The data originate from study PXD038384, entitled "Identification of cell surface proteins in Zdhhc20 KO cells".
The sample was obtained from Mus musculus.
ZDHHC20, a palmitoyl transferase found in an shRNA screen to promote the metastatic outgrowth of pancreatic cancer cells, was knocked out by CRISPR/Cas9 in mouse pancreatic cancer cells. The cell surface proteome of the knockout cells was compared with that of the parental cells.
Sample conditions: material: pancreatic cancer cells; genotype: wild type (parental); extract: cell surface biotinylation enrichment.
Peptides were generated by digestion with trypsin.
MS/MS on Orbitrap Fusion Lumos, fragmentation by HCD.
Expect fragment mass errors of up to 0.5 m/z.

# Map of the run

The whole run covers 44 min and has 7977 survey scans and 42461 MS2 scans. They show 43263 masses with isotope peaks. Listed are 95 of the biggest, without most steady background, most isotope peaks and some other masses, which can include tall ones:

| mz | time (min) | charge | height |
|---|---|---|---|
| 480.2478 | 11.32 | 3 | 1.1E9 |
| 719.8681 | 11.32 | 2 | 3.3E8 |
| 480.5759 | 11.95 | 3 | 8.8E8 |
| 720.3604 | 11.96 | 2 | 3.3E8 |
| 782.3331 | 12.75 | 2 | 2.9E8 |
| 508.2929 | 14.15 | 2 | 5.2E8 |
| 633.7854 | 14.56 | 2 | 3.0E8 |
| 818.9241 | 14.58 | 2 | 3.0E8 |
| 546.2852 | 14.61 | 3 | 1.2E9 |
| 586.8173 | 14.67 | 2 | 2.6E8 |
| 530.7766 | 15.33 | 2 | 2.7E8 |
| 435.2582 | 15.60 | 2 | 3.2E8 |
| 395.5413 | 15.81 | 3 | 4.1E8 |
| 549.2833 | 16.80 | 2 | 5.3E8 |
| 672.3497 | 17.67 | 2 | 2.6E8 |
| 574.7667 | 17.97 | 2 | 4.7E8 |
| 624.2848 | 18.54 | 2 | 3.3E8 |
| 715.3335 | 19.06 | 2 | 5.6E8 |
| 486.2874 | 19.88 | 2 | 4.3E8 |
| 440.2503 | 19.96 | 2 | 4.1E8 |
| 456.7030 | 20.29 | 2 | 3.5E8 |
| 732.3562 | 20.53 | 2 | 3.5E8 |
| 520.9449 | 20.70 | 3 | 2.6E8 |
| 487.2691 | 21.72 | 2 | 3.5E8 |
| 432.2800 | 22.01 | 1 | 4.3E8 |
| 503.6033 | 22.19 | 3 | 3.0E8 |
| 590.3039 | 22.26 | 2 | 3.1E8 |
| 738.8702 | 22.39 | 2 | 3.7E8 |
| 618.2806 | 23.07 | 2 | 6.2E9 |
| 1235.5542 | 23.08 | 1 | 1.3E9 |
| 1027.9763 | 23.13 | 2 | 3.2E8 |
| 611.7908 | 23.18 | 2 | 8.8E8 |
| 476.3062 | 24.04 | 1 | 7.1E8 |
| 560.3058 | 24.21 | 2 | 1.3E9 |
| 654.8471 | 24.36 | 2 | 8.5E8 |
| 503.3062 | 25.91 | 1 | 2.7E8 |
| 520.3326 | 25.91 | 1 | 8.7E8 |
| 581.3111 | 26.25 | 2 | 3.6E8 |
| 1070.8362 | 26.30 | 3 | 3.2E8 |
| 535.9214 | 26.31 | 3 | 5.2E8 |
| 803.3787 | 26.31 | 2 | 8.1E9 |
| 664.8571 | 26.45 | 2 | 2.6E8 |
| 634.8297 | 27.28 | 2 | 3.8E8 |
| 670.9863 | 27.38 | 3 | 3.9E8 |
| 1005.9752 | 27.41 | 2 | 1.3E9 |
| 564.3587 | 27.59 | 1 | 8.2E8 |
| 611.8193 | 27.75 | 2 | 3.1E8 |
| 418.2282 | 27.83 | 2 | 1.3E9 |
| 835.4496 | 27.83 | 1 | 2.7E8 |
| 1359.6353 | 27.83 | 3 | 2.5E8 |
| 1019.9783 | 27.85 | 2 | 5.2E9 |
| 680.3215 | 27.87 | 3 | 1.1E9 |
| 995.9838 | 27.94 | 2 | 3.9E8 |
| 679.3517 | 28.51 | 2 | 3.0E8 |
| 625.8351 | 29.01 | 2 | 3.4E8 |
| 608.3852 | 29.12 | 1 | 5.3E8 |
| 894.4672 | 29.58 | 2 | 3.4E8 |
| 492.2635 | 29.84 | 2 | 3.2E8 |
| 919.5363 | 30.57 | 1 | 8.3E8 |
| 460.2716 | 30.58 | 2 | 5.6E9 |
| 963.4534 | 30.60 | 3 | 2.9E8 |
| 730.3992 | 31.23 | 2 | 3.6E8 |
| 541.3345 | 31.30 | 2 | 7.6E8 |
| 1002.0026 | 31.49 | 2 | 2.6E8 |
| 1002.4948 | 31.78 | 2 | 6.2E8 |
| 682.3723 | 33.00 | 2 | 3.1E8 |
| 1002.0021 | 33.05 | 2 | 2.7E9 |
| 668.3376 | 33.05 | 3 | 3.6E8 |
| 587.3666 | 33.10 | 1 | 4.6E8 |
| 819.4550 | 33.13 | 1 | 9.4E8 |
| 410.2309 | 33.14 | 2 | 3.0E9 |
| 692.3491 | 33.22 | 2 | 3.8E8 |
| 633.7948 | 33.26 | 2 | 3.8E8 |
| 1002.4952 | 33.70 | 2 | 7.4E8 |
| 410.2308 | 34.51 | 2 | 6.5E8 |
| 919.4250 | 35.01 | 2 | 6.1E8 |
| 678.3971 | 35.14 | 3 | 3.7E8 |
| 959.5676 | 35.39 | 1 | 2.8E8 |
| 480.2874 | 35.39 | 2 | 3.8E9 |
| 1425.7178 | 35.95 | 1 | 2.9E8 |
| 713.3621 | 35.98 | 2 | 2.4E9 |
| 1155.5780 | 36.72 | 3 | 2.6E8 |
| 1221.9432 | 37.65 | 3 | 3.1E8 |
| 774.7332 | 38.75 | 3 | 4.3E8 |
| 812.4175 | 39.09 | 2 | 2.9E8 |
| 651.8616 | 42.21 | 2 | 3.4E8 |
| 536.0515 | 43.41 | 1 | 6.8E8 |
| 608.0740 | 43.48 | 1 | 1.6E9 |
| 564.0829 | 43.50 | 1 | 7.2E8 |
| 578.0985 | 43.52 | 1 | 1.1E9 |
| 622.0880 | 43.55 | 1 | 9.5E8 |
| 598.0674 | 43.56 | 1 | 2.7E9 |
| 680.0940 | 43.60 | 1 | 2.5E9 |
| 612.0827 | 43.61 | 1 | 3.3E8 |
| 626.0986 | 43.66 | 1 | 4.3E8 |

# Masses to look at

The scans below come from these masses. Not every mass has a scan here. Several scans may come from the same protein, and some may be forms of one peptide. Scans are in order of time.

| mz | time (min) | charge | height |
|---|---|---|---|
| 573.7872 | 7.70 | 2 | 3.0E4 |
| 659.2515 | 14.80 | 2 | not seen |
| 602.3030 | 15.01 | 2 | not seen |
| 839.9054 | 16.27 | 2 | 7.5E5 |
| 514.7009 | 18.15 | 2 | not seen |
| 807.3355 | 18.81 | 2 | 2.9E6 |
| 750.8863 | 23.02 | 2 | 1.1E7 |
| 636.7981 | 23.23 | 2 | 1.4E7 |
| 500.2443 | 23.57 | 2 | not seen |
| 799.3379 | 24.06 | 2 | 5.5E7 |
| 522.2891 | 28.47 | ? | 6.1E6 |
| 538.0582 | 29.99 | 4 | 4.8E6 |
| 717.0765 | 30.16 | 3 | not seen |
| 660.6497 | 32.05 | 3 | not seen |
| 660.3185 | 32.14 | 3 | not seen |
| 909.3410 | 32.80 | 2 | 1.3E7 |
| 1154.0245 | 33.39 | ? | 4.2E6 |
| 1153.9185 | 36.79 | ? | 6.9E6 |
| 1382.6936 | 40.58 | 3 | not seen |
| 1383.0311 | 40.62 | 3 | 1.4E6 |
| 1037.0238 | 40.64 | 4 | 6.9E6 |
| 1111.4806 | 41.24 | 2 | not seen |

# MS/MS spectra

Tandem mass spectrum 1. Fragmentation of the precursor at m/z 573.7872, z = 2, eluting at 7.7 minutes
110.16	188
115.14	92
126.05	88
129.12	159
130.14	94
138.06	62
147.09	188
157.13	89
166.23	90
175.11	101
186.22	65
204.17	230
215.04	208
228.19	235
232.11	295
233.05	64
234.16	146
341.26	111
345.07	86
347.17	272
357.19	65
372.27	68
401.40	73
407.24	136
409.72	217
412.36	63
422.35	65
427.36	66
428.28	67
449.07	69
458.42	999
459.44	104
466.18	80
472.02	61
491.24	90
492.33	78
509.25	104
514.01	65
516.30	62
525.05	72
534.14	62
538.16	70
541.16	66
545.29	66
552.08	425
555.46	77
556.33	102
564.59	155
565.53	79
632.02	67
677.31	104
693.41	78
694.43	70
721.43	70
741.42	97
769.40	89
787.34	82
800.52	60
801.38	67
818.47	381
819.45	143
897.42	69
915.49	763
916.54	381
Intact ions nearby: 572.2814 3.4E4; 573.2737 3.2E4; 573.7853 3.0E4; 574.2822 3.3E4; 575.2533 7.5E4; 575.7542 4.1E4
Ranked matches:
#1 CKNNRCVPGR	80%
Protein: Prolow-density lipoprotein receptor-related protein 1 (Lrp1, Q91ZX7), if the peptide is right
Peak labels:
110.16	188	?
115.14	92	?
126.05	88	?
129.12	159	?
130.14	94	?
138.06	62	?
147.09	188	?
157.13	89	y(1)-H2O
166.23	90	?
175.11	101	y(1)
186.22	65	?
204.17	230	a(2)
215.04	208	b(2)-NH3 or y(2)-NH3
228.19	235	?
232.11	295	y(2) or b(2)
233.05	64	?
234.16	146	?
341.26	111	?
345.07	86	?
347.17	272	?
357.19	65	?
372.27	68	?
401.40	73	?
407.24	136	?
409.72	217	b(7)++
412.36	63	?
422.35	65	?
427.36	66	?
428.28	67	y(4)
449.07	69	?
458.42	999	y(8)++ or b(8)++
459.44	104	?
466.18	80	?
472.02	61	?
491.24	90	?
492.33	78	?
509.25	104	?
514.01	65	?
516.30	62	?
525.05	72	?
534.14	62	?
538.16	70	?
541.16	66	?
545.29	66	?
552.08	425	?
555.46	77	?
556.33	102	?
564.59	155	parent-H2O++
565.53	79	?
632.02	67	?
677.31	104	?
693.41	78	?
694.43	70	?
721.43	70	?
741.42	97	?
769.40	89	?
787.34	82	?
800.52	60	b(7)-H2O
801.38	67	?
818.47	381	b(7)
819.45	143	b(7) M+1
897.42	69	?
915.49	763	y(8)
916.54	381	y(8) M+1

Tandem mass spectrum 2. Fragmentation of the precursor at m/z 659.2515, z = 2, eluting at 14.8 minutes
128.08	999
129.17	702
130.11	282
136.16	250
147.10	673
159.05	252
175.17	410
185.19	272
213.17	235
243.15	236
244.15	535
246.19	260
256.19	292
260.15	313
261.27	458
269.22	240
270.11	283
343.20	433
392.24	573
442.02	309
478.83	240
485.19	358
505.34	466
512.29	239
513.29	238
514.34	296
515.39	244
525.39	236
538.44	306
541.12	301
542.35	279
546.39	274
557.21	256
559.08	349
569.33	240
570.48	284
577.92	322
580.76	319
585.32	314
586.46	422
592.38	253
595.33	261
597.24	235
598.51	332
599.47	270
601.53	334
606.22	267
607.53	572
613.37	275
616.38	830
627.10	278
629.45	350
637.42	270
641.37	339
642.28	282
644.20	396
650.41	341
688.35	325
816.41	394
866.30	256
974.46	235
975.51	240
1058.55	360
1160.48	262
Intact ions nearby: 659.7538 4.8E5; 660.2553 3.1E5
Ranked matches: unknown

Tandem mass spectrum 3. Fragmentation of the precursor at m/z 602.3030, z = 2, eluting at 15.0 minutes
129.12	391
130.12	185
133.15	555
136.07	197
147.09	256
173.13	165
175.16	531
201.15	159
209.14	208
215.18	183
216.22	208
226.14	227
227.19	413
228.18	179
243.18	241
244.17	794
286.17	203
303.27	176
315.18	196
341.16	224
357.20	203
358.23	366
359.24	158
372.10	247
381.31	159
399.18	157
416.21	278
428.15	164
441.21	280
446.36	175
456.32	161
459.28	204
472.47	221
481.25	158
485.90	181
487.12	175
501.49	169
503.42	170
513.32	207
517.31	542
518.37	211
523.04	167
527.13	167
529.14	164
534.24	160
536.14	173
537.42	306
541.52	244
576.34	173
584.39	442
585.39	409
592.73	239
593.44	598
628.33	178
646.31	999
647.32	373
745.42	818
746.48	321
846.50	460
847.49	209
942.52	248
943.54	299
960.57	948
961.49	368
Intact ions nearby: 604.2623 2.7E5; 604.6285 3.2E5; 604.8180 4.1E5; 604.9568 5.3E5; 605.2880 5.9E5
Ranked matches:
#1 DQNTVETLQR	99%
Protein: Spectrin beta chain, non-erythrocytic 1 (Sptbn1, Q62261)
Peak labels:
129.12	391	?
130.12	185	?
133.15	555	?
136.07	197	?
147.09	256	?
173.13	165	?
175.16	531	y(1)
201.15	159	?
209.14	208	?
215.18	183	?
216.22	208	?
226.14	227	b(2)-H2O
227.19	413	b(2)-NH3
228.18	179	?
243.18	241	?
244.17	794	b(2)
286.17	203	y(2)-NH3
303.27	176	y(2)
315.18	196	?
341.16	224	b(3)-NH3
357.20	203	?
358.23	366	b(3)
359.24	158	?
372.10	247	?
381.31	159	?
399.18	157	?
416.21	278	y(3)
428.15	164	?
441.21	280	b(4)-H2O
446.36	175	?
456.32	161	?
459.28	204	b(4)
472.47	221	?
481.25	158	?
485.90	181	?
487.12	175	?
501.49	169	?
503.42	170	?
513.32	207	?
517.31	542	y(4)
518.37	211	y(4) M+1
523.04	167	?
527.13	167	?
529.14	164	?
534.24	160	?
536.14	173	?
537.42	306	?
541.52	244	?
576.34	173	?
584.39	442	?
585.39	409	?
592.73	239	?
593.44	598	parent-H2O++
628.33	178	y(5)-H2O
646.31	999	y(5)
647.32	373	y(5) M+1
745.42	818	y(6)
746.48	321	y(6) M+1
846.50	460	y(7)
847.49	209	y(7) M+1
942.52	248	y(8)-H2O
943.54	299	y(8)-NH3
960.57	948	y(8)
961.49	368	y(8) M+1

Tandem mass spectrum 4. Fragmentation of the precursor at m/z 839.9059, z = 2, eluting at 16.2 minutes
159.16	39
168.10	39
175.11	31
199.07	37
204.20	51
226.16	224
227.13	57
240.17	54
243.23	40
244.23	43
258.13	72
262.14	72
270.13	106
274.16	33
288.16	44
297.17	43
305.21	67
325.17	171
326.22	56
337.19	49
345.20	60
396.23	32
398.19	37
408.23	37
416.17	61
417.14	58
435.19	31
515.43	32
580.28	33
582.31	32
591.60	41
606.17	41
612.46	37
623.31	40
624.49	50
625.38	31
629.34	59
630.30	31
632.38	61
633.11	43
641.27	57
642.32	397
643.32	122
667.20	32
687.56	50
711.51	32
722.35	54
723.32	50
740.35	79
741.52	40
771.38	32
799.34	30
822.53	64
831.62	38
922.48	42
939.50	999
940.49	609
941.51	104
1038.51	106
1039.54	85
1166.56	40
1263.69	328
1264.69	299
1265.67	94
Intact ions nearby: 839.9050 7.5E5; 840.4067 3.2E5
Ranked matches:
#1 ASEQPQVPAEPGPESR	99%
Protein: Semaphorin-6B (Sema6b, O54951)
Peak labels:
159.16	39	b(2)
168.10	39	?
175.11	31	y(1)
199.07	37	?
204.20	51	?
226.16	224	?
227.13	57	?
240.17	54	?
243.23	40	?
244.23	43	y(2)-H2O
258.13	72	?
262.14	72	y(2)
270.13	106	b(3)-H2O
274.16	33	?
288.16	44	b(3)
297.17	43	?
305.21	67	?
325.17	171	?
326.22	56	?
337.19	49	?
345.20	60	?
396.23	32	?
398.19	37	b(4)-H2O
408.23	37	?
416.17	61	b(4)
417.14	58	?
435.19	31	?
515.43	32	?
580.28	33	?
582.31	32	?
591.60	41	?
606.17	41	?
612.46	37	?
623.31	40	b(6)-H2O
624.49	50	?
625.38	31	?
629.34	59	?
630.30	31	?
632.38	61	y(12)++
633.11	43	?
641.27	57	b(6)
642.32	397	y(6)
643.32	122	y(6) M+1
667.20	32	?
687.56	50	?
711.51	32	?
722.35	54	b(7)-H2O
723.32	50	?
740.35	79	b(7)
741.52	40	b(7) M+1
771.38	32	y(7)
799.34	30	?
822.53	64	?
831.62	38	?
922.48	42	y(9)-NH3
939.50	999	y(9)
940.49	609	y(9) M+1
941.51	104	?
1038.51	106	y(10)
1039.54	85	y(10) M+1
1166.56	40	y(11)
1263.69	328	y(12)
1264.69	299	y(12) M+1
1265.67	94	?

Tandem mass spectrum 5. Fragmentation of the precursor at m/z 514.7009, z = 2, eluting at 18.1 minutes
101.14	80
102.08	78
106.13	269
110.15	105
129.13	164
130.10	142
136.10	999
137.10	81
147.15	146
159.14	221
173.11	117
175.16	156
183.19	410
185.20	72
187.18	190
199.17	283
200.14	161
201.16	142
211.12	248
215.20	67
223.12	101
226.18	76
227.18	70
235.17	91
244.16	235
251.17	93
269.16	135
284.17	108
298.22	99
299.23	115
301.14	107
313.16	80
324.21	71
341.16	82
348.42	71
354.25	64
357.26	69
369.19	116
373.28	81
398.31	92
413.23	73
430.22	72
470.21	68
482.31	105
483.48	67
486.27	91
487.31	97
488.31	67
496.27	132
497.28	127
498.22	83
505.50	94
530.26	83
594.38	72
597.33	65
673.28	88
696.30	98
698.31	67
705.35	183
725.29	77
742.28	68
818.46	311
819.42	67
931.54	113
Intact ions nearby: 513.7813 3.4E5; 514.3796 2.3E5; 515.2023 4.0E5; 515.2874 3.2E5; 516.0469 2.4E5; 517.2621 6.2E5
Ranked matches:
#1 WNENESYS	98%
Protein: Integrin alpha-6 (Itga6, Q61739)
Peak labels:
101.14	80	?
102.08	78	?
106.13	269	y(1)
110.15	105	?
129.13	164	?
130.10	142	?
136.10	999	immonium Y
137.10	81	?
147.15	146	?
159.14	221	?
173.11	117	?
175.16	156	?
183.19	410	?
185.20	72	?
187.18	190	?
199.17	283	?
200.14	161	?
201.16	142	?
211.12	248	?
215.20	67	?
223.12	101	?
226.18	76	?
227.18	70	?
235.17	91	?
244.16	235	?
251.17	93	y(2)-H2O
269.16	135	y(2)
284.17	108	b(2)-NH3
298.22	99	?
299.23	115	?
301.14	107	b(2)
313.16	80	?
324.21	71	?
341.16	82	?
348.42	71	?
354.25	64	?
357.26	69	?
369.19	116	?
373.28	81	?
398.31	92	?
413.23	73	b(3)-NH3
430.22	72	b(3)
470.21	68	?
482.31	105	?
483.48	67	?
486.27	91	?
487.31	97	?
488.31	67	?
496.27	132	?
497.28	127	?
498.22	83	?
505.50	94	?
530.26	83	?
594.38	72	?
597.33	65	?
673.28	88	b(5)
696.30	98	?
698.31	67	?
705.35	183	?
725.29	77	?
742.28	68	b(6)-H2O
818.46	311	?
819.42	67	?
931.54	113	?

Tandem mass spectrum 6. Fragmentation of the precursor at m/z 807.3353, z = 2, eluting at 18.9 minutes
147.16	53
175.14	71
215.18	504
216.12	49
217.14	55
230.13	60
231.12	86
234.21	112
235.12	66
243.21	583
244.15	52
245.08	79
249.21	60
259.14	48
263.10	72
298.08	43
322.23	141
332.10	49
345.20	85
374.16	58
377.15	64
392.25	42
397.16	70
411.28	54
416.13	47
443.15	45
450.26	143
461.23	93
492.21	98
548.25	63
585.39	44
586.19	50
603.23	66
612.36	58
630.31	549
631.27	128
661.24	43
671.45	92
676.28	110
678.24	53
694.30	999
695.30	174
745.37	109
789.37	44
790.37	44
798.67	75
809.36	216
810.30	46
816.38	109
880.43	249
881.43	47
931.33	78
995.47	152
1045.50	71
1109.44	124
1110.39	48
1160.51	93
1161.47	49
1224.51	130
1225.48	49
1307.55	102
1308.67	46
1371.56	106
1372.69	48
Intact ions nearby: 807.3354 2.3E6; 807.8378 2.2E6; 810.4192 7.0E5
Ranked matches:
#1 IEFDNDADPM(ox)SESK	99%
Protein: Integrin alpha-6 (Itga6, Q61739)
Peak labels:
147.16	53	y(1)
175.14	71	?
215.18	504	a(2)
216.12	49	?
217.14	55	y(2)-NH3
230.13	60	?
231.12	86	?
234.21	112	y(2)
235.12	66	?
243.21	583	b(2)
244.15	52	?
245.08	79	?
249.21	60	?
259.14	48	?
263.10	72	?
298.08	43	?
322.23	141	?
332.10	49	?
345.20	85	y(3)-H2O
374.16	58	?
377.15	64	?
392.25	42	?
397.16	70	?
411.28	54	?
416.13	47	?
443.15	45	?
450.26	143	y(4)
461.23	93	?
492.21	98	?
548.25	63	?
585.39	44	?
586.19	50	?
603.23	66	?
612.36	58	?
630.31	549	?
631.27	128	?
661.24	43	?
671.45	92	?
676.28	110	y(6)-H2O
678.24	53	?
694.30	999	y(6)
695.30	174	y(6) M+1
745.37	109	?
789.37	44	?
790.37	44	?
798.67	75	?
809.36	216	y(7)
810.30	46	y(7) M+1
816.38	109	?
880.43	249	y(8)
881.43	47	y(8) M+1
931.33	78	?
995.47	152	y(9)
1045.50	71	?
1109.44	124	y(10)
1110.39	48	y(10) M+1
1160.51	93	?
1161.47	49	?
1224.51	130	y(11)
1225.48	49	y(11) M+1
1307.55	102	?
1308.67	46	?
1371.56	106	y(12)
1372.69	48	y(12) M+1

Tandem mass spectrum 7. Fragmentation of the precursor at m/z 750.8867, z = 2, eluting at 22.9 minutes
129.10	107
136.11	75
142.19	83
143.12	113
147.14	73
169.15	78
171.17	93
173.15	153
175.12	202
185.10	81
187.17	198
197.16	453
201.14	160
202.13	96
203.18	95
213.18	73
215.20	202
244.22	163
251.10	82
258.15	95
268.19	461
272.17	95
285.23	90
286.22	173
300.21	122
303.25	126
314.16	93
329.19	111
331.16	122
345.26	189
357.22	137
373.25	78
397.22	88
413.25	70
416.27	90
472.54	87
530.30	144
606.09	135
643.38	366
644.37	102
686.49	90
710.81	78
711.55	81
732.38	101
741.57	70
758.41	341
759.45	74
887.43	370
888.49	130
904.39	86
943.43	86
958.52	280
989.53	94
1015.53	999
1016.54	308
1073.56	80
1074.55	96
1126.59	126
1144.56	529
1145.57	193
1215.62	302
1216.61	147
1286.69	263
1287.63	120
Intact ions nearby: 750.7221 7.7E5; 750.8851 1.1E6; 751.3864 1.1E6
Ranked matches:
#1 LTAAEGAEDLNIQR	99%
Protein: Semaphorin-6B (Sema6b, O54951)
Peak labels:
129.10	107	?
136.11	75	?
142.19	83	?
143.12	113	?
147.14	73	?
169.15	78	?
171.17	93	?
173.15	153	?
175.12	202	y(1)
185.10	81	?
187.17	198	a(2)
197.16	453	b(2)-H2O
201.14	160	?
202.13	96	?
203.18	95	?
213.18	73	?
215.20	202	b(2)
244.22	163	?
251.10	82	?
258.15	95	a(3)
268.19	461	b(3)-H2O
272.17	95	?
285.23	90	y(2)-H2O
286.22	173	b(3)
300.21	122	?
303.25	126	y(2)
314.16	93	?
329.19	111	a(4)
331.16	122	?
345.26	189	?
357.22	137	b(4)
373.25	78	?
397.22	88	?
413.25	70	?
416.27	90	y(3)
472.54	87	?
530.30	144	y(4)
606.09	135	?
643.38	366	y(5)
644.37	102	y(5) M+1
686.49	90	?
710.81	78	?
711.55	81	?
732.38	101	?
741.57	70	?
758.41	341	y(6)
759.45	74	y(6) M+1
887.43	370	y(7)
888.49	130	y(7) M+1
904.39	86	?
943.43	86	a(10)
958.52	280	y(8)
989.53	94	?
1015.53	999	y(9)
1016.54	308	y(9) M+1
1073.56	80	?
1074.55	96	?
1126.59	126	y(10)-H2O
1144.56	529	y(10)
1145.57	193	y(10) M+1
1215.62	302	y(11)
1216.61	147	y(11) M+1
1286.69	263	y(12)
1287.63	120	y(12) M+1

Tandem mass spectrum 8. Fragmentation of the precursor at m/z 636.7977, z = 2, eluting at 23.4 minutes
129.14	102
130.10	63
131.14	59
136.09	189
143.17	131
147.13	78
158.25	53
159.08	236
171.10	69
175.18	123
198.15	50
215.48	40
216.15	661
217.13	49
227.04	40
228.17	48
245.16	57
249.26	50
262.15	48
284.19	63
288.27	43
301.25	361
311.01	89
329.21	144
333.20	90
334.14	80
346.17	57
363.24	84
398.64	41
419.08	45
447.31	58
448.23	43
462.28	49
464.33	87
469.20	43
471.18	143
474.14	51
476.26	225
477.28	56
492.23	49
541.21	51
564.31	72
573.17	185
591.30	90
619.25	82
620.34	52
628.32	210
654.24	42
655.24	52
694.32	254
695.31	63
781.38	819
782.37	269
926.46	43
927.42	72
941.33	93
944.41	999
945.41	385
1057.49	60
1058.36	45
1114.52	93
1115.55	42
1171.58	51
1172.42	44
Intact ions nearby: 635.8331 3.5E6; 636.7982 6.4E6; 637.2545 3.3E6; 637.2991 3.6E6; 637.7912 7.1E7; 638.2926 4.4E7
Ranked matches:
#1 TGGLYSCDITSR	99%
Protein: Integrin alpha-6 (Itga6, Q61739)
Peak labels:
129.14	102	?
130.10	63	?
131.14	59	?
136.09	189	immonium Y
143.17	131	?
147.13	78	?
158.25	53	?
159.08	236	b(2)
171.10	69	?
175.18	123	y(1)
198.15	50	b(3)-H2O
215.48	40	?
216.15	661	b(3)
217.13	49	?
227.04	40	?
228.17	48	?
245.16	57	y(2)-NH3
249.26	50	?
262.15	48	y(2)
284.19	63	?
288.27	43	?
301.25	361	a(4)
311.01	89	?
329.21	144	b(4)
333.20	90	?
334.14	80	?
346.17	57	y(3)-NH3
363.24	84	y(3)
398.64	41	?
419.08	45	?
447.31	58	?
448.23	43	?
462.28	49	?
464.33	87	?
469.20	43	?
471.18	143	?
474.14	51	?
476.26	225	y(4)
477.28	56	y(4) M+1
492.23	49	b(5)
541.21	51	?
564.31	72	?
573.17	185	?
591.30	90	y(5)
619.25	82	?
620.34	52	?
628.32	210	?
654.24	42	?
655.24	52	?
694.32	254	y(6)
695.31	63	y(6) M+1
781.38	819	y(7)
782.37	269	y(7) M+1
926.46	43	y(8)-H2O
927.42	72	y(8)-NH3
941.33	93	?
944.41	999	y(8)
945.41	385	y(8) M+1
1057.49	60	y(9)
1058.36	45	y(9) M+1
1114.52	93	y(10)
1115.55	42	y(10) M+1
1171.58	51	y(11)
1172.42	44	y(11) M+1

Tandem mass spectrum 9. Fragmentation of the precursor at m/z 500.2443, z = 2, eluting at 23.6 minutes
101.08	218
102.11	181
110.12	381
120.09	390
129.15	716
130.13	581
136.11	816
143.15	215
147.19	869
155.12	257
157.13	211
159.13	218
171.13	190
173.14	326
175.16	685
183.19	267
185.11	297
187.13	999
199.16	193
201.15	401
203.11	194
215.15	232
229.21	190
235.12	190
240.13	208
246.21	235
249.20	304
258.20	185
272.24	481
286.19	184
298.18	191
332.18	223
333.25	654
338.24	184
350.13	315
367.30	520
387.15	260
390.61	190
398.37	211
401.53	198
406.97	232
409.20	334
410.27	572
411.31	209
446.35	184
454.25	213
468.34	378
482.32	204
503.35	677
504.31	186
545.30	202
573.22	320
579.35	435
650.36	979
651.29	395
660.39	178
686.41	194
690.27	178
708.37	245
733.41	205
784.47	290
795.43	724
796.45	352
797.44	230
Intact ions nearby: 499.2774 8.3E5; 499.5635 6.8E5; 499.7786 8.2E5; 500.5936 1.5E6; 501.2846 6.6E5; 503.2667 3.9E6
Ranked matches:
#1 DSM(ox)FGISVK	99%
Protein: Integrin alpha-6 (Itga6, Q61739)
Peak labels:
101.08	218	?
102.11	181	?
110.12	381	?
120.09	390	immonium F
129.15	716	y(1)-H2O
130.13	581	?
136.11	816	?
143.15	215	?
147.19	869	y(1)
155.12	257	?
157.13	211	?
159.13	218	?
171.13	190	?
173.14	326	?
175.16	685	a(2)
183.19	267	?
185.11	297	b(2)-H2O
187.13	999	?
199.16	193	?
201.15	401	?
203.11	194	b(2)
215.15	232	?
229.21	190	y(2)-NH3
235.12	190	?
240.13	208	?
246.21	235	y(2)
249.20	304	?
258.20	185	?
272.24	481	?
286.19	184	?
298.18	191	?
332.18	223	b(3)-H2O
333.25	654	y(3)
338.24	184	?
350.13	315	b(3)
367.30	520	?
387.15	260	?
390.61	190	?
398.37	211	?
401.53	198	?
406.97	232	?
409.20	334	?
410.27	572	?
411.31	209	?
446.35	184	y(4)
454.25	213	?
468.34	378	?
482.32	204	?
503.35	677	y(5)
504.31	186	y(5) M+1
545.30	202	?
573.22	320	?
579.35	435	?
650.36	979	y(6)
651.29	395	y(6) M+1
660.39	178	?
686.41	194	?
690.27	178	?
708.37	245	?
733.41	205	?
784.47	290	?
795.43	724	?
796.45	352	?
797.44	230	y(7)

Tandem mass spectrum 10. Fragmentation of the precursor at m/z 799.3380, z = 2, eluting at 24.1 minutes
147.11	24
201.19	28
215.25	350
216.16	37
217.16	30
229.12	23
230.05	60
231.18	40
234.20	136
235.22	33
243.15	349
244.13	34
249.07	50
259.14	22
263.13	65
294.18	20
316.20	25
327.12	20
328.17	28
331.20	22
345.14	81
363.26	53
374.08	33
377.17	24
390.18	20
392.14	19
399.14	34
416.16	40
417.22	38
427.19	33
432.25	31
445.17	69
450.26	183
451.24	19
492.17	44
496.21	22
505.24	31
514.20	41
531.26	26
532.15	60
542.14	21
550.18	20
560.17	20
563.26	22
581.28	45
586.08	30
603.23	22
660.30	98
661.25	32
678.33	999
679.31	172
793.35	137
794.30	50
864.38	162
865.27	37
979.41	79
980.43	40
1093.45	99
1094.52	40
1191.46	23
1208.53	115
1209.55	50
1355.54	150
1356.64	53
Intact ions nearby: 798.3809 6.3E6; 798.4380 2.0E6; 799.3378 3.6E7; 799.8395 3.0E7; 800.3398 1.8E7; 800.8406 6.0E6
Compared with scan 6, this peptide measures about 15.99 Da lighter. Shared peaks include that scan's b(2), y(1), y(2) and y(4). Moved by the same mass: scan 6's y(6) to 678.33, y(7) to 793.35, y(8) to 864.38, y(9) to 979.41, y(10) to 1093.45.
Ranked matches:
#1 IEFDNDADPMSESK	99%
Protein: Integrin alpha-6 (Itga6, Q61739)
Peak labels:
147.11	24	y(1)
201.19	28	?
215.25	350	a(2)
216.16	37	?
217.16	30	?
229.12	23	?
230.05	60	?
231.18	40	?
234.20	136	y(2)
235.22	33	?
243.15	349	b(2)
244.13	34	?
249.07	50	?
259.14	22	?
263.13	65	?
294.18	20	?
316.20	25	?
327.12	20	?
328.17	28	?
331.20	22	?
345.14	81	y(3)-H2O
363.26	53	y(3)
374.08	33	?
377.17	24	?
390.18	20	b(3)
392.14	19	?
399.14	34	?
416.16	40	?
417.22	38	?
427.19	33	?
432.25	31	y(4)-H2O
445.17	69	?
450.26	183	y(4)
451.24	19	y(4) M+1
492.17	44	?
496.21	22	?
505.24	31	b(4)
514.20	41	?
531.26	26	?
532.15	60	?
542.14	21	?
550.18	20	?
560.17	20	?
563.26	22	y(5)-H2O
581.28	45	y(5)
586.08	30	?
603.23	22	?
660.30	98	y(6)-H2O
661.25	32	?
678.33	999	y(6)
679.31	172	y(6) M+1
793.35	137	y(7)
794.30	50	y(7) M+1
864.38	162	y(8)
865.27	37	y(8) M+1
979.41	79	y(9)
980.43	40	y(9) M+1
1093.45	99	y(10)
1094.52	40	y(10) M+1
1191.46	23	y(11)-NH3
1208.53	115	y(11)
1209.55	50	y(11) M+1
1355.54	150	y(12)
1356.64	53	y(12) M+1

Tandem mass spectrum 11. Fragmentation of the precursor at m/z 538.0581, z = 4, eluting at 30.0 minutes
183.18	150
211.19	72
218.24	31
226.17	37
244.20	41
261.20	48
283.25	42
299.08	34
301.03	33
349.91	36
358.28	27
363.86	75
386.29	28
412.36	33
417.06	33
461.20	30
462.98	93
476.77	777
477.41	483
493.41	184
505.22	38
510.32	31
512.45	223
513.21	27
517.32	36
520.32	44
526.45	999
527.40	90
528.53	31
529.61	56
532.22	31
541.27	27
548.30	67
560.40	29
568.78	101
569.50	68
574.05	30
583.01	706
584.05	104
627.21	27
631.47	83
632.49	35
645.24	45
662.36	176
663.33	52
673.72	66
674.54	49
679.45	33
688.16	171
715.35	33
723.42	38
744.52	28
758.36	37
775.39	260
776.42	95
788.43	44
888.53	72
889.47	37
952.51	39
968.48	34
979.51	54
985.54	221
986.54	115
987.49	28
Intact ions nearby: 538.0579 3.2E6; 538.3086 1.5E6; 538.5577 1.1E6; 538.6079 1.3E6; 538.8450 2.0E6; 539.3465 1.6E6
Ranked matches:
#1 RRVNSLPEVLPILNSNEAK	99%
Protein: Integrin alpha-6 (Itga6, Q61739)
Peak labels:
183.18	150	?
211.19	72	?
218.24	31	y(2)
226.17	37	?
244.20	41	?
261.20	48	?
283.25	42	?
299.08	34	?
301.03	33	?
349.91	36	?
358.28	27	?
363.86	75	?
386.29	28	?
412.36	33	b(3)
417.06	33	?
461.20	30	y(4)
462.98	93	?
476.77	777	b(8)++
477.41	483	?
493.41	184	y(9)++
505.22	38	?
510.32	31	?
512.45	223	?
513.21	27	?
517.32	36	?
520.32	44	?
526.45	999	b(9)++ or b(4)
527.40	90	?
528.53	31	?
529.61	56	?
532.22	31	?
541.27	27	?
548.30	67	y(5)
560.40	29	?
568.78	101	?
569.50	68	?
574.05	30	?
583.01	706	b(10)++
584.05	104	?
627.21	27	?
631.47	83	b(11)++
632.49	35	?
645.24	45	?
662.36	176	y(6)
663.33	52	y(6) M+1
673.72	66	?
674.54	49	?
679.45	33	?
688.16	171	b(12)++
715.35	33	?
723.42	38	?
744.52	28	b(13)++
758.36	37	y(7)-NH3
775.39	260	y(7)
776.42	95	y(7) M+1
788.43	44	?
888.53	72	y(8)
889.47	37	y(8) M+1
952.51	39	b(8)
968.48	34	?
979.51	54	?
985.54	221	y(9)
986.54	115	y(9) M+1
987.49	28	?

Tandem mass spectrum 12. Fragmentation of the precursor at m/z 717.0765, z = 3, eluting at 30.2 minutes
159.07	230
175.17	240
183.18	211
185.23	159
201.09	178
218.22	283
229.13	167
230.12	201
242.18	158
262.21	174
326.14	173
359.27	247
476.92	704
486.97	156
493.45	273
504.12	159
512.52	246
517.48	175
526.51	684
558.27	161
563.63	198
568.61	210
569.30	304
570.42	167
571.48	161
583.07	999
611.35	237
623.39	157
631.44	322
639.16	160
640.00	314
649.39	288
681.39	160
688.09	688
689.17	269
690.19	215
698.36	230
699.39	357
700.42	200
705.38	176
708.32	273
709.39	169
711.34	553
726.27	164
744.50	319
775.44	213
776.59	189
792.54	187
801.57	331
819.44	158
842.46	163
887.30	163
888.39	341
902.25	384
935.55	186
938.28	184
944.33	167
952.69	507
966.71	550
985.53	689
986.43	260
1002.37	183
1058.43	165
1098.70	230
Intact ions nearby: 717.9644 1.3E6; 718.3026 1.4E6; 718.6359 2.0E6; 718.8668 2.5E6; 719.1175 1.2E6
Same neutral mass as scan 11, in a different charge state and at about the same time. The peaks in common include scan 11's b(11)++, b(12)++, b(13)++, y(2), y(7), y(8), y(9) and y(9)++.
Ranked matches:
#1 RRVNSLPEVLPILNSNEAK	99%
Protein: Integrin alpha-6 (Itga6, Q61739)
Peak labels:
159.07	230	?
175.17	240	?
183.18	211	?
185.23	159	?
201.09	178	y(2)-NH3
218.22	283	y(2)
229.13	167	?
230.12	201	?
242.18	158	?
262.21	174	?
326.14	173	?
359.27	247	?
476.92	704	b(8)++
486.97	156	?
493.45	273	y(9)++
504.12	159	?
512.52	246	?
517.48	175	b(9)-H2O++
526.51	684	b(9)++ or b(4)
558.27	161	?
563.63	198	?
568.61	210	?
569.30	304	?
570.42	167	?
571.48	161	?
583.07	999	b(10)++
611.35	237	?
623.39	157	?
631.44	322	b(11)++
639.16	160	?
640.00	314	?
649.39	288	?
681.39	160	?
688.09	688	b(12)++
689.17	269	?
690.19	215	?
698.36	230	?
699.39	357	?
700.42	200	?
705.38	176	?
708.32	273	?
709.39	169	?
711.34	553	parent-H2O+++
726.27	164	?
744.50	319	b(13)++
775.44	213	y(7)
776.59	189	?
792.54	187	b(14)-H2O++
801.57	331	b(14)++
819.44	158	?
842.46	163	?
887.30	163	?
888.39	341	y(8)
902.25	384	b(16)++
935.55	186	b(8)-NH3
938.28	184	?
944.33	167	?
952.69	507	b(8)
966.71	550	b(17)++
985.53	689	y(9)
986.43	260	y(9) M+1
1002.37	183	b(18)++
1058.43	165	?
1098.70	230	y(10)

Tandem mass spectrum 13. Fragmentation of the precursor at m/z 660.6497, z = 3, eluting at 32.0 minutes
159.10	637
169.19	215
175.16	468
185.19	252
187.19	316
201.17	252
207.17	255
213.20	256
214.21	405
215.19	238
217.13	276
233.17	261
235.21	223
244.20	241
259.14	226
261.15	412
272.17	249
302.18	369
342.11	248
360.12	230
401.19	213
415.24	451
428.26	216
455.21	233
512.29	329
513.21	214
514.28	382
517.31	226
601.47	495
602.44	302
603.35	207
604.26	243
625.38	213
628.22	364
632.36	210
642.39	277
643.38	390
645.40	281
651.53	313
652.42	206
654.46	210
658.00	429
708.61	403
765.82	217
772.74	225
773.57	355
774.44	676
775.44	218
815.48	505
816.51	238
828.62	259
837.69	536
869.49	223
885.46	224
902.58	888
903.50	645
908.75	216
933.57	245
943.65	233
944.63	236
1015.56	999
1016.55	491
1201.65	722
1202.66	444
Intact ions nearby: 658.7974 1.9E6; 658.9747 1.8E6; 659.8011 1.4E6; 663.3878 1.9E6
Ranked matches:
#1 ACMEETLWLQENIRDK as its M+1 isotope	99%
Protein: Integrin alpha-6 (Itga6, Q61739)
Peak labels:
159.10	637	immonium W
169.19	215	?
175.16	468	b(2)
185.19	252	?
187.19	316	?
201.17	252	?
207.17	255	?
213.20	256	?
214.21	405	?
215.19	238	?
217.13	276	?
233.17	261	?
235.21	223	?
244.20	241	y(2)-H2O
259.14	226	?
261.15	412	?
272.17	249	?
302.18	369	?
342.11	248	?
360.12	230	?
401.19	213	y(3)-NH3 or y(9)+++
415.24	451	?
428.26	216	?
455.21	233	?
512.29	329	?
513.21	214	?
514.28	382	?
517.31	226	?
601.47	495	y(9)++
602.44	302	?
603.35	207	?
604.26	243	?
625.38	213	?
628.22	364	?
632.36	210	?
642.39	277	?
643.38	390	?
645.40	281	y(5)
651.53	313	?
652.42	206	?
654.46	210	parent-H2O+++
658.00	429	y(10)++
708.61	403	y(11)++
765.82	217	?
772.74	225	?
773.57	355	?
774.44	676	y(6)
775.44	218	y(6) M+1
815.48	505	?
816.51	238	?
828.62	259	y(13)-H2O++
837.69	536	y(13)++
869.49	223	?
885.46	224	y(7)-NH3
902.58	888	y(7)
903.50	645	y(7) M+1
908.75	216	?
933.57	245	?
943.65	233	?
944.63	236	?
1015.56	999	y(8)
1016.55	491	y(8) M+1
1201.65	722	y(9)
1202.66	444	y(9) M+1

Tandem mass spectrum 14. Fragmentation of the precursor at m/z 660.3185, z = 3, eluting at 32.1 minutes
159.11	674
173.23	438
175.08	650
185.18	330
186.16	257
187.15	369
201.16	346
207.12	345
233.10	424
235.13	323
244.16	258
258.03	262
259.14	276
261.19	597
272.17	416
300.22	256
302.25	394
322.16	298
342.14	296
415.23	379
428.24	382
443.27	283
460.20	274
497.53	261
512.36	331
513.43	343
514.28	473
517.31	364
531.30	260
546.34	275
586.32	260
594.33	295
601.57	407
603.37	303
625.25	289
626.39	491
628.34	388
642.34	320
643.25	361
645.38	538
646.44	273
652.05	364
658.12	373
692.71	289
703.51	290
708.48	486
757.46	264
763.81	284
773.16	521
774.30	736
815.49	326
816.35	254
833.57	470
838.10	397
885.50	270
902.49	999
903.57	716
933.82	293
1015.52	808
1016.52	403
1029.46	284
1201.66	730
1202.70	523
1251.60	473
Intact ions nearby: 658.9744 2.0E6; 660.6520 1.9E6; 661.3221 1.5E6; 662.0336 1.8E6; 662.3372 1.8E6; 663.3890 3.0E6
Ranked matches:
#1 ACMEETLWLQENIRDK	99%
Protein: Integrin alpha-6 (Itga6, Q61739)
Peak labels:
159.11	674	immonium W
173.23	438	?
175.08	650	b(2)
185.18	330	?
186.16	257	?
187.15	369	?
201.16	346	?
207.12	345	?
233.10	424	?
235.13	323	?
244.16	258	y(2)-H2O
258.03	262	?
259.14	276	?
261.19	597	?
272.17	416	?
300.22	256	?
302.25	394	?
322.16	298	?
342.14	296	?
415.23	379	?
428.24	382	?
443.27	283	?
460.20	274	?
497.53	261	?
512.36	331	?
513.43	343	?
514.28	473	?
517.31	364	?
531.30	260	y(4)
546.34	275	?
586.32	260	?
594.33	295	b(10)-H2O++
601.57	407	y(9)++
603.37	303	b(10)++
625.25	289	?
626.39	491	?
628.34	388	?
642.34	320	?
643.25	361	?
645.38	538	y(5)
646.44	273	y(5) M+1
652.05	364	?
658.12	373	y(10)++
692.71	289	?
703.51	290	?
708.48	486	y(11)++
757.46	264	y(6)-NH3
763.81	284	?
773.16	521	y(12)++
774.30	736	y(6)
815.49	326	?
816.35	254	?
833.57	470	?
838.10	397	?
885.50	270	y(7)-NH3
902.49	999	y(7)
903.57	716	y(7) M+1
933.82	293	?
1015.52	808	y(8)
1016.52	403	y(8) M+1
1029.46	284	?
1201.66	730	y(9)
1202.70	523	y(9) M+1
1251.60	473	?

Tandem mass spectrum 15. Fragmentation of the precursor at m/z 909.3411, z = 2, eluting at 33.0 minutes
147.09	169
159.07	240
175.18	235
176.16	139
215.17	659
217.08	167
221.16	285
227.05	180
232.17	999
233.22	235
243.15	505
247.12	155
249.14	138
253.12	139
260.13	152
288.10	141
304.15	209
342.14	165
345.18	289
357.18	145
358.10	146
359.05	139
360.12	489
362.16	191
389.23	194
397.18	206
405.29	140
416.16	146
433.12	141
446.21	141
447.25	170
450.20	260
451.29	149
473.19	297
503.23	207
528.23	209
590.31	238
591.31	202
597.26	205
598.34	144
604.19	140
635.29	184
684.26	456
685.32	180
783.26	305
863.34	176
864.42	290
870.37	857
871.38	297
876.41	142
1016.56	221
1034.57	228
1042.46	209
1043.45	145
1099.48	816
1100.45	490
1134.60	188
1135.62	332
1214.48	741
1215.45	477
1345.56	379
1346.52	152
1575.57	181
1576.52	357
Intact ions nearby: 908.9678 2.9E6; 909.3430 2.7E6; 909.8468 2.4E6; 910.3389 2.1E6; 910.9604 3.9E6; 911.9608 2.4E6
Ranked matches:
#1 IEDDMDGGDWSFCDGR	99%
Protein: Integrin alpha-6 (Itga6, Q61739)
Peak labels:
147.09	169	?
159.07	240	immonium W
175.18	235	y(1)
176.16	139	?
215.17	659	a(2)
217.08	167	?
221.16	285	?
227.05	180	?
232.17	999	y(2)
233.22	235	?
243.15	505	b(2)
247.12	155	?
249.14	138	?
253.12	139	?
260.13	152	?
288.10	141	?
304.15	209	?
342.14	165	?
345.18	289	?
357.18	145	?
358.10	146	b(3)
359.05	139	?
360.12	489	?
362.16	191	?
389.23	194	?
397.18	206	?
405.29	140	?
416.16	146	?
433.12	141	y(4)-NH3
446.21	141	?
447.25	170	?
450.20	260	y(4)
451.29	149	?
473.19	297	b(4)
503.23	207	?
528.23	209	?
590.31	238	?
591.31	202	?
597.26	205	y(5)
598.34	144	?
604.19	140	b(5)
635.29	184	?
684.26	456	y(6)
685.32	180	y(6) M+1
783.26	305	?
863.34	176	?
864.42	290	?
870.37	857	y(7)
871.38	297	y(7) M+1
876.41	142	?
1016.56	221	?
1034.57	228	?
1042.46	209	y(9)
1043.45	145	y(9) M+1
1099.48	816	y(10)
1100.45	490	y(10) M+1
1134.60	188	?
1135.62	332	?
1214.48	741	y(11)
1215.45	477	y(11) M+1
1345.56	379	y(12)
1346.52	152	y(12) M+1
1575.57	181	y(14)
1576.52	357	?

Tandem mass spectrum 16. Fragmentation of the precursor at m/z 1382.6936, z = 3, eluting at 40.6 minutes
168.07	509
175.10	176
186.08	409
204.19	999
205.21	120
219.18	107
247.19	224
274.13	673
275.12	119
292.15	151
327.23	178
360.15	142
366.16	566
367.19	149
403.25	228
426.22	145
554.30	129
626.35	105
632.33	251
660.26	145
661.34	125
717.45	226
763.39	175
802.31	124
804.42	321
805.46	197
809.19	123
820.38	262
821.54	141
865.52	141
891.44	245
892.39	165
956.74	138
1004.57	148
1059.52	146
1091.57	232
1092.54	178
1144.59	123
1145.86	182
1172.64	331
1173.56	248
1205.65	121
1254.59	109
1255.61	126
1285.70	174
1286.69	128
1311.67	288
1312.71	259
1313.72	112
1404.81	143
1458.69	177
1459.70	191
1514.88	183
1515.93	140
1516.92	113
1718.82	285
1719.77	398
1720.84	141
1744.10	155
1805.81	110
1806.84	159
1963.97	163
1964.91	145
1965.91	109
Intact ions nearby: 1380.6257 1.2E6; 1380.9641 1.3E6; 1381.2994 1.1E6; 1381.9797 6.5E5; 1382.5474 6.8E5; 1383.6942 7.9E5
Ranked matches:
#1 VFIYHGSPTGIITKPTQVLEGTSPYFGYSIAGNMDLDR as its M+1 isotope	55%
#2 VFIYHGSPTGIITKPTQ(deam)VLEGTSPYFGYSIAGNMDLDR	20%
Protein: Integrin alpha-6 (Itga6, Q61739), if the peptide is right
Peak labels for the first candidate:
168.07	509	?
175.10	176	y(1)
186.08	409	?
204.19	999	?
205.21	120	?
219.18	107	a(2)
247.19	224	b(2)
274.13	673	?
275.12	119	?
292.15	151	?
327.23	178	?
360.15	142	b(3)
366.16	566	?
367.19	149	?
403.25	228	y(3)
426.22	145	?
554.30	129	?
626.35	105	?
632.33	251	y(5)-NH3
660.26	145	b(5)
661.34	125	?
717.45	226	b(6)
763.39	175	y(6)
802.31	124	?
804.42	321	b(7)
805.46	197	b(7) M+1
809.19	123	?
820.38	262	y(7)
821.54	141	y(7) M+1
865.52	141	?
891.44	245	y(8)
892.39	165	y(8) M+1
956.74	138	?
1004.57	148	y(9)
1059.52	146	b(10)
1091.57	232	y(10)
1092.54	178	y(10) M+1
1144.59	123	?
1145.86	182	?
1172.64	331	b(11)
1173.56	248	b(11) M+1
1205.65	121	?
1254.59	109	y(11)
1255.61	126	?
1285.70	174	b(12)
1286.69	128	b(12) M+1
1311.67	288	y(12)
1312.71	259	y(12) M+1
1313.72	112	?
1404.81	143	?
1458.69	177	y(13)
1459.70	191	y(13) M+1
1514.88	183	b(14)
1515.93	140	b(14) M+1
1516.92	113	?
1718.82	285	y(15)
1719.77	398	?
1720.84	141	?
1744.10	155	?
1805.81	110	y(16)
1806.84	159	?
1963.97	163	y(18)
1964.91	145	y(18) M+1
1965.91	109	?

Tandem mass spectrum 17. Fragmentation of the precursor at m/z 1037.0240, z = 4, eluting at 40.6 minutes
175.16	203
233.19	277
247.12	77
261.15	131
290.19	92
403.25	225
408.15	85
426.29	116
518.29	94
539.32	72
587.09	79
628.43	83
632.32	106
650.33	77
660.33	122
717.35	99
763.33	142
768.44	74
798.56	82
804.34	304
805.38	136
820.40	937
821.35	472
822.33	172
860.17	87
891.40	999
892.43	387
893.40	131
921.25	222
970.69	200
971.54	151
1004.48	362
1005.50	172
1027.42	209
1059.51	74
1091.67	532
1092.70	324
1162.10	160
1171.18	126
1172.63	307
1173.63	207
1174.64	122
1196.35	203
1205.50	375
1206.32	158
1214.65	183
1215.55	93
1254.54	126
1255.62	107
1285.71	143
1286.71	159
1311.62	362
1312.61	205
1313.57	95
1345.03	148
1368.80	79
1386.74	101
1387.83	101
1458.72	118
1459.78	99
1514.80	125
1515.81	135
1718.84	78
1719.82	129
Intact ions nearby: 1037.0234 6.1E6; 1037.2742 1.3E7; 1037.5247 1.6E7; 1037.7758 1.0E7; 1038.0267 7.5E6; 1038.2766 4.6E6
Ranked matches:
#1 VFIYHGSPTGIITKPTQVLEGTSPYFGYSIAGNMDLDR	99%
Protein: Integrin alpha-6 (Itga6, Q61739)
Peak labels:
175.16	203	y(1)
233.19	277	?
247.12	77	b(2)
261.15	131	?
290.19	92	y(2)
403.25	225	y(3)
408.15	85	?
426.29	116	?
518.29	94	y(4)
539.32	72	?
587.09	79	b(11)++
628.43	83	?
632.32	106	y(5)-NH3
650.33	77	?
660.33	122	b(5)
717.35	99	b(6)
763.33	142	y(6)
768.44	74	?
798.56	82	?
804.34	304	b(7)
805.38	136	b(7) M+1
820.40	937	y(7)
821.35	472	y(7) M+1
822.33	172	?
860.17	87	y(15)++
891.40	999	y(8)
892.43	387	y(8) M+1
893.40	131	?
921.25	222	b(17)++
970.69	200	b(18)++
971.54	151	?
1004.48	362	y(9)
1005.50	172	y(9) M+1
1027.42	209	b(19)++
1059.51	74	b(10)
1091.67	532	b(20)++ or y(10)
1092.70	324	?
1162.10	160	?
1171.18	126	?
1172.63	307	b(11)
1173.63	207	b(11) M+1
1174.64	122	?
1196.35	203	?
1205.50	375	b(23)-H2O++ or b(23)-NH3++
1206.32	158	?
1214.65	183	b(23)++
1215.55	93	?
1254.54	126	y(11)
1255.62	107	y(11) M+1
1285.71	143	b(12)
1286.71	159	?
1311.62	362	y(12)
1312.61	205	y(12) M+1
1313.57	95	?
1345.03	148	?
1368.80	79	b(13)-H2O
1386.74	101	b(13)
1387.83	101	b(13) M+1
1458.72	118	y(13)
1459.78	99	y(13) M+1
1514.80	125	b(14)
1515.81	135	b(14) M+1
1718.84	78	y(15)
1719.82	129	?

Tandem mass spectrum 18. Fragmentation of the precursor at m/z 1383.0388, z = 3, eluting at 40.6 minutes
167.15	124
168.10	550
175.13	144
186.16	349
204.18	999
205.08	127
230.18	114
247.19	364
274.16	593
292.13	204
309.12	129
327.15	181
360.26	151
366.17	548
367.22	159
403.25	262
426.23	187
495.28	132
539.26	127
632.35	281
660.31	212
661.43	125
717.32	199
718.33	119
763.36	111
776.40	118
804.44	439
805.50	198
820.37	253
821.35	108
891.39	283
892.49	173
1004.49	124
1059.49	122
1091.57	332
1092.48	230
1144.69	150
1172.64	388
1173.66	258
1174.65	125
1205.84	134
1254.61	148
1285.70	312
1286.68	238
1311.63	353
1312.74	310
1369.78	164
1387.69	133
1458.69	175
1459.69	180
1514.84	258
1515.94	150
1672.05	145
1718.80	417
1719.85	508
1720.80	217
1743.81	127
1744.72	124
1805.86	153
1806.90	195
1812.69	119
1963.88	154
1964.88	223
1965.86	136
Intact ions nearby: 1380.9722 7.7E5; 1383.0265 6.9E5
Ranked matches:
#1 VFIYHGSPTGIITKPTQVLEGTSPYFGYSIAGNMDLDR as its M+2 isotope	70%
#2 VFIYHGSPTGIITKPTQ(deam)VLEGTSPYFGYSIAGNMDLDR as its M+1 isotope	20%
Protein: Integrin alpha-6 (Itga6, Q61739)
Peak labels for the first candidate:
167.15	124	?
168.10	550	?
175.13	144	y(1)
186.16	349	?
204.18	999	?
205.08	127	?
230.18	114	?
247.19	364	b(2)
274.16	593	?
292.13	204	?
309.12	129	?
327.15	181	?
360.26	151	b(3)
366.17	548	?
367.22	159	?
403.25	262	y(3)
426.23	187	?
495.28	132	a(4)
539.26	127	?
632.35	281	a(5) or y(5)-NH3
660.31	212	b(5)
661.43	125	?
717.32	199	b(6)
718.33	119	b(6) M+1
763.36	111	y(6)
776.40	118	a(7)
804.44	439	b(7)
805.50	198	b(7) M+1
820.37	253	y(7)
821.35	108	y(7) M+1
891.39	283	y(8)
892.49	173	y(8) M+1
1004.49	124	y(9)
1059.49	122	b(10)
1091.57	332	y(10)
1092.48	230	y(10) M+1
1144.69	150	?
1172.64	388	b(11)
1173.66	258	b(11) M+1
1174.65	125	?
1205.84	134	?
1254.61	148	y(11)
1285.70	312	b(12)
1286.68	238	b(12) M+1
1311.63	353	y(12)
1312.74	310	y(12) M+1
1369.78	164	b(13)-NH3
1387.69	133	?
1458.69	175	y(13)
1459.69	180	y(13) M+1
1514.84	258	b(14)
1515.94	150	b(14) M+1
1672.05	145	?
1718.80	417	y(15)
1719.85	508	y(15) M+1
1720.80	217	?
1743.81	127	y(33)++
1744.72	124	?
1805.86	153	y(16)
1806.90	195	y(16) M+1
1812.69	119	?
1963.88	154	y(18)
1964.88	223	y(18) M+1
1965.86	136	?

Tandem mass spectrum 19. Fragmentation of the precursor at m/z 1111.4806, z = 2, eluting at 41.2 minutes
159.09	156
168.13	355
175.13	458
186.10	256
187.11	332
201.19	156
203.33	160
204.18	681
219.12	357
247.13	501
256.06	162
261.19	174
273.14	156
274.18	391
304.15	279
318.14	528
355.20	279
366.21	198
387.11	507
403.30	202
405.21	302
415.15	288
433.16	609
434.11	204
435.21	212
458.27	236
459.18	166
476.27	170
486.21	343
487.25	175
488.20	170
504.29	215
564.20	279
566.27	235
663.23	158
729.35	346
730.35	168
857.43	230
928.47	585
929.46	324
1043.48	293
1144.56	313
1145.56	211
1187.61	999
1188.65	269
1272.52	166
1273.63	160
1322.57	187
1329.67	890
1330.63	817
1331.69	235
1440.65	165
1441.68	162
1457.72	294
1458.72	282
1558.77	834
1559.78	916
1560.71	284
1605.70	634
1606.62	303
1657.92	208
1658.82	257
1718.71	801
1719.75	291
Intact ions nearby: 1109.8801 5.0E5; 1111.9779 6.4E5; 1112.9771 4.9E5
Ranked matches:
#1 DMGEMVTQGQ(deam)TDAQYMFLR	65%
#2 DMGEMVTQ(deam)GQTDAQYMFLR	20%
Protein: Spectrin beta chain, non-erythrocytic 1 (Sptbn1, Q62261)
Peak labels for the first candidate:
159.09	156	?
168.13	355	?
175.13	458	y(1)
186.10	256	?
187.11	332	?
201.19	156	?
203.33	160	?
204.18	681	?
219.12	357	a(2)
247.13	501	b(2)
256.06	162	?
261.19	174	?
273.14	156	?
274.18	391	?
304.15	279	b(3)
318.14	528	?
355.20	279	?
366.21	198	?
387.11	507	?
403.30	202	?
405.21	302	?
415.15	288	b(4)-H2O
433.16	609	b(4)
434.11	204	b(4) M+1
435.21	212	y(3)
458.27	236	?
459.18	166	?
476.27	170	?
486.21	343	?
487.25	175	?
488.20	170	?
504.29	215	?
564.20	279	b(5)
566.27	235	y(4)
663.23	158	b(6)
729.35	346	y(5)
730.35	168	y(5) M+1
857.43	230	y(6)
928.47	585	y(7)
929.46	324	y(7) M+1
1043.48	293	y(8)
1144.56	313	y(9)
1145.56	211	y(9) M+1
1187.61	999	?
1188.65	269	?
1272.52	166	?
1273.63	160	y(10)
1322.57	187	?
1329.67	890	?
1330.63	817	y(11)
1331.69	235	y(11) M+1
1440.65	165	y(12)-H2O
1441.68	162	?
1457.72	294	?
1458.72	282	y(12)
1558.77	834	?
1559.78	916	y(13)
1560.71	284	y(13) M+1
1605.70	634	?
1606.62	303	?
1657.92	208	?
1658.82	257	y(14)
1718.71	801	?
1719.75	291	?

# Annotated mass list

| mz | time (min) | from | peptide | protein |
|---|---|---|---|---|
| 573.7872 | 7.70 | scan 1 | CKNNRCVPGR (uncertain) | Lrp1, if the peptide is right |
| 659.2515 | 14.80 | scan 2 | not assigned | - |
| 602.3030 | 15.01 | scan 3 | DQNTVETLQR | Sptbn1 |
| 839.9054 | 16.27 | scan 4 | ASEQPQVPAEPGPESR | Sema6b |
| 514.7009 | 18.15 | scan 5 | WNENESYS | Itga6 |
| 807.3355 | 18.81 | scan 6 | IEFDNDADPM(ox)SESK | Itga6 |
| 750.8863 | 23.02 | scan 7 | LTAAEGAEDLNIQR | Sema6b |
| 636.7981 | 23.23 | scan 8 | TGGLYSCDITSR | Itga6 |
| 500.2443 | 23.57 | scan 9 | DSM(ox)FGISVK | Itga6 |
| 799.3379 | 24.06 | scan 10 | IEFDNDADPMSESK | Itga6 |
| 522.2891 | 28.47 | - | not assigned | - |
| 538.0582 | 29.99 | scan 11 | RRVNSLPEVLPILNSNEAK | Itga6 |
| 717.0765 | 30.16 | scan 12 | RRVNSLPEVLPILNSNEAK | Itga6 |
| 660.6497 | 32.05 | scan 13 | ACMEETLWLQENIRDK as its M+1 isotope | Itga6 |
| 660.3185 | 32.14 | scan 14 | ACMEETLWLQENIRDK | Itga6 |
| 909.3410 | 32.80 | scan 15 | IEDDMDGGDWSFCDGR | Itga6 |
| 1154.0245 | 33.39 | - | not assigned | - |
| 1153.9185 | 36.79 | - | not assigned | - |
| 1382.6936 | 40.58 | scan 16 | VFIYHGSPTGIITKPTQVLEGTSPYFGYSIAGNMDLDR as its M+1 isotope (uncertain) | Itga6, if the peptide is right |
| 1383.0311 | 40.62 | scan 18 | VFIYHGSPTGIITKPTQVLEGTSPYFGYSIAGNMDLDR as its M+2 isotope (uncertain) | Itga6 |
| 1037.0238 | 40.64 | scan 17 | VFIYHGSPTGIITKPTQVLEGTSPYFGYSIAGNMDLDR | Itga6 |
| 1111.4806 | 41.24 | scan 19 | DMGEMVTQGQ(deam)TDAQYMFLR (site uncertain) | Sptbn1 |

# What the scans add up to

- Scans 3 and 19: 2 peptides of Spectrin beta chain, non-erythrocytic 1 (Sptbn1, Q62261). These scans cover residues 1123-1141 and 1835-1844 of its 2363 residues.
- Scans 4 and 7: 2 peptides of Semaphorin-6B (Sema6b, O54951). These scans cover residues 57-70 and 759-774 of its 886 residues.
- Scans 5, 6, 8, 9, 10, 11, 12, 13, 14, 15, 17 and 18: 8 peptides of Integrin alpha-6 (Itga6, Q61739). These scans cover residues 80-91, 97-110, 163-178, 374-382, 407-444, 561-576, 595-613 and 1084-1091 of its 1091 residues. Scan 16 may belong here too.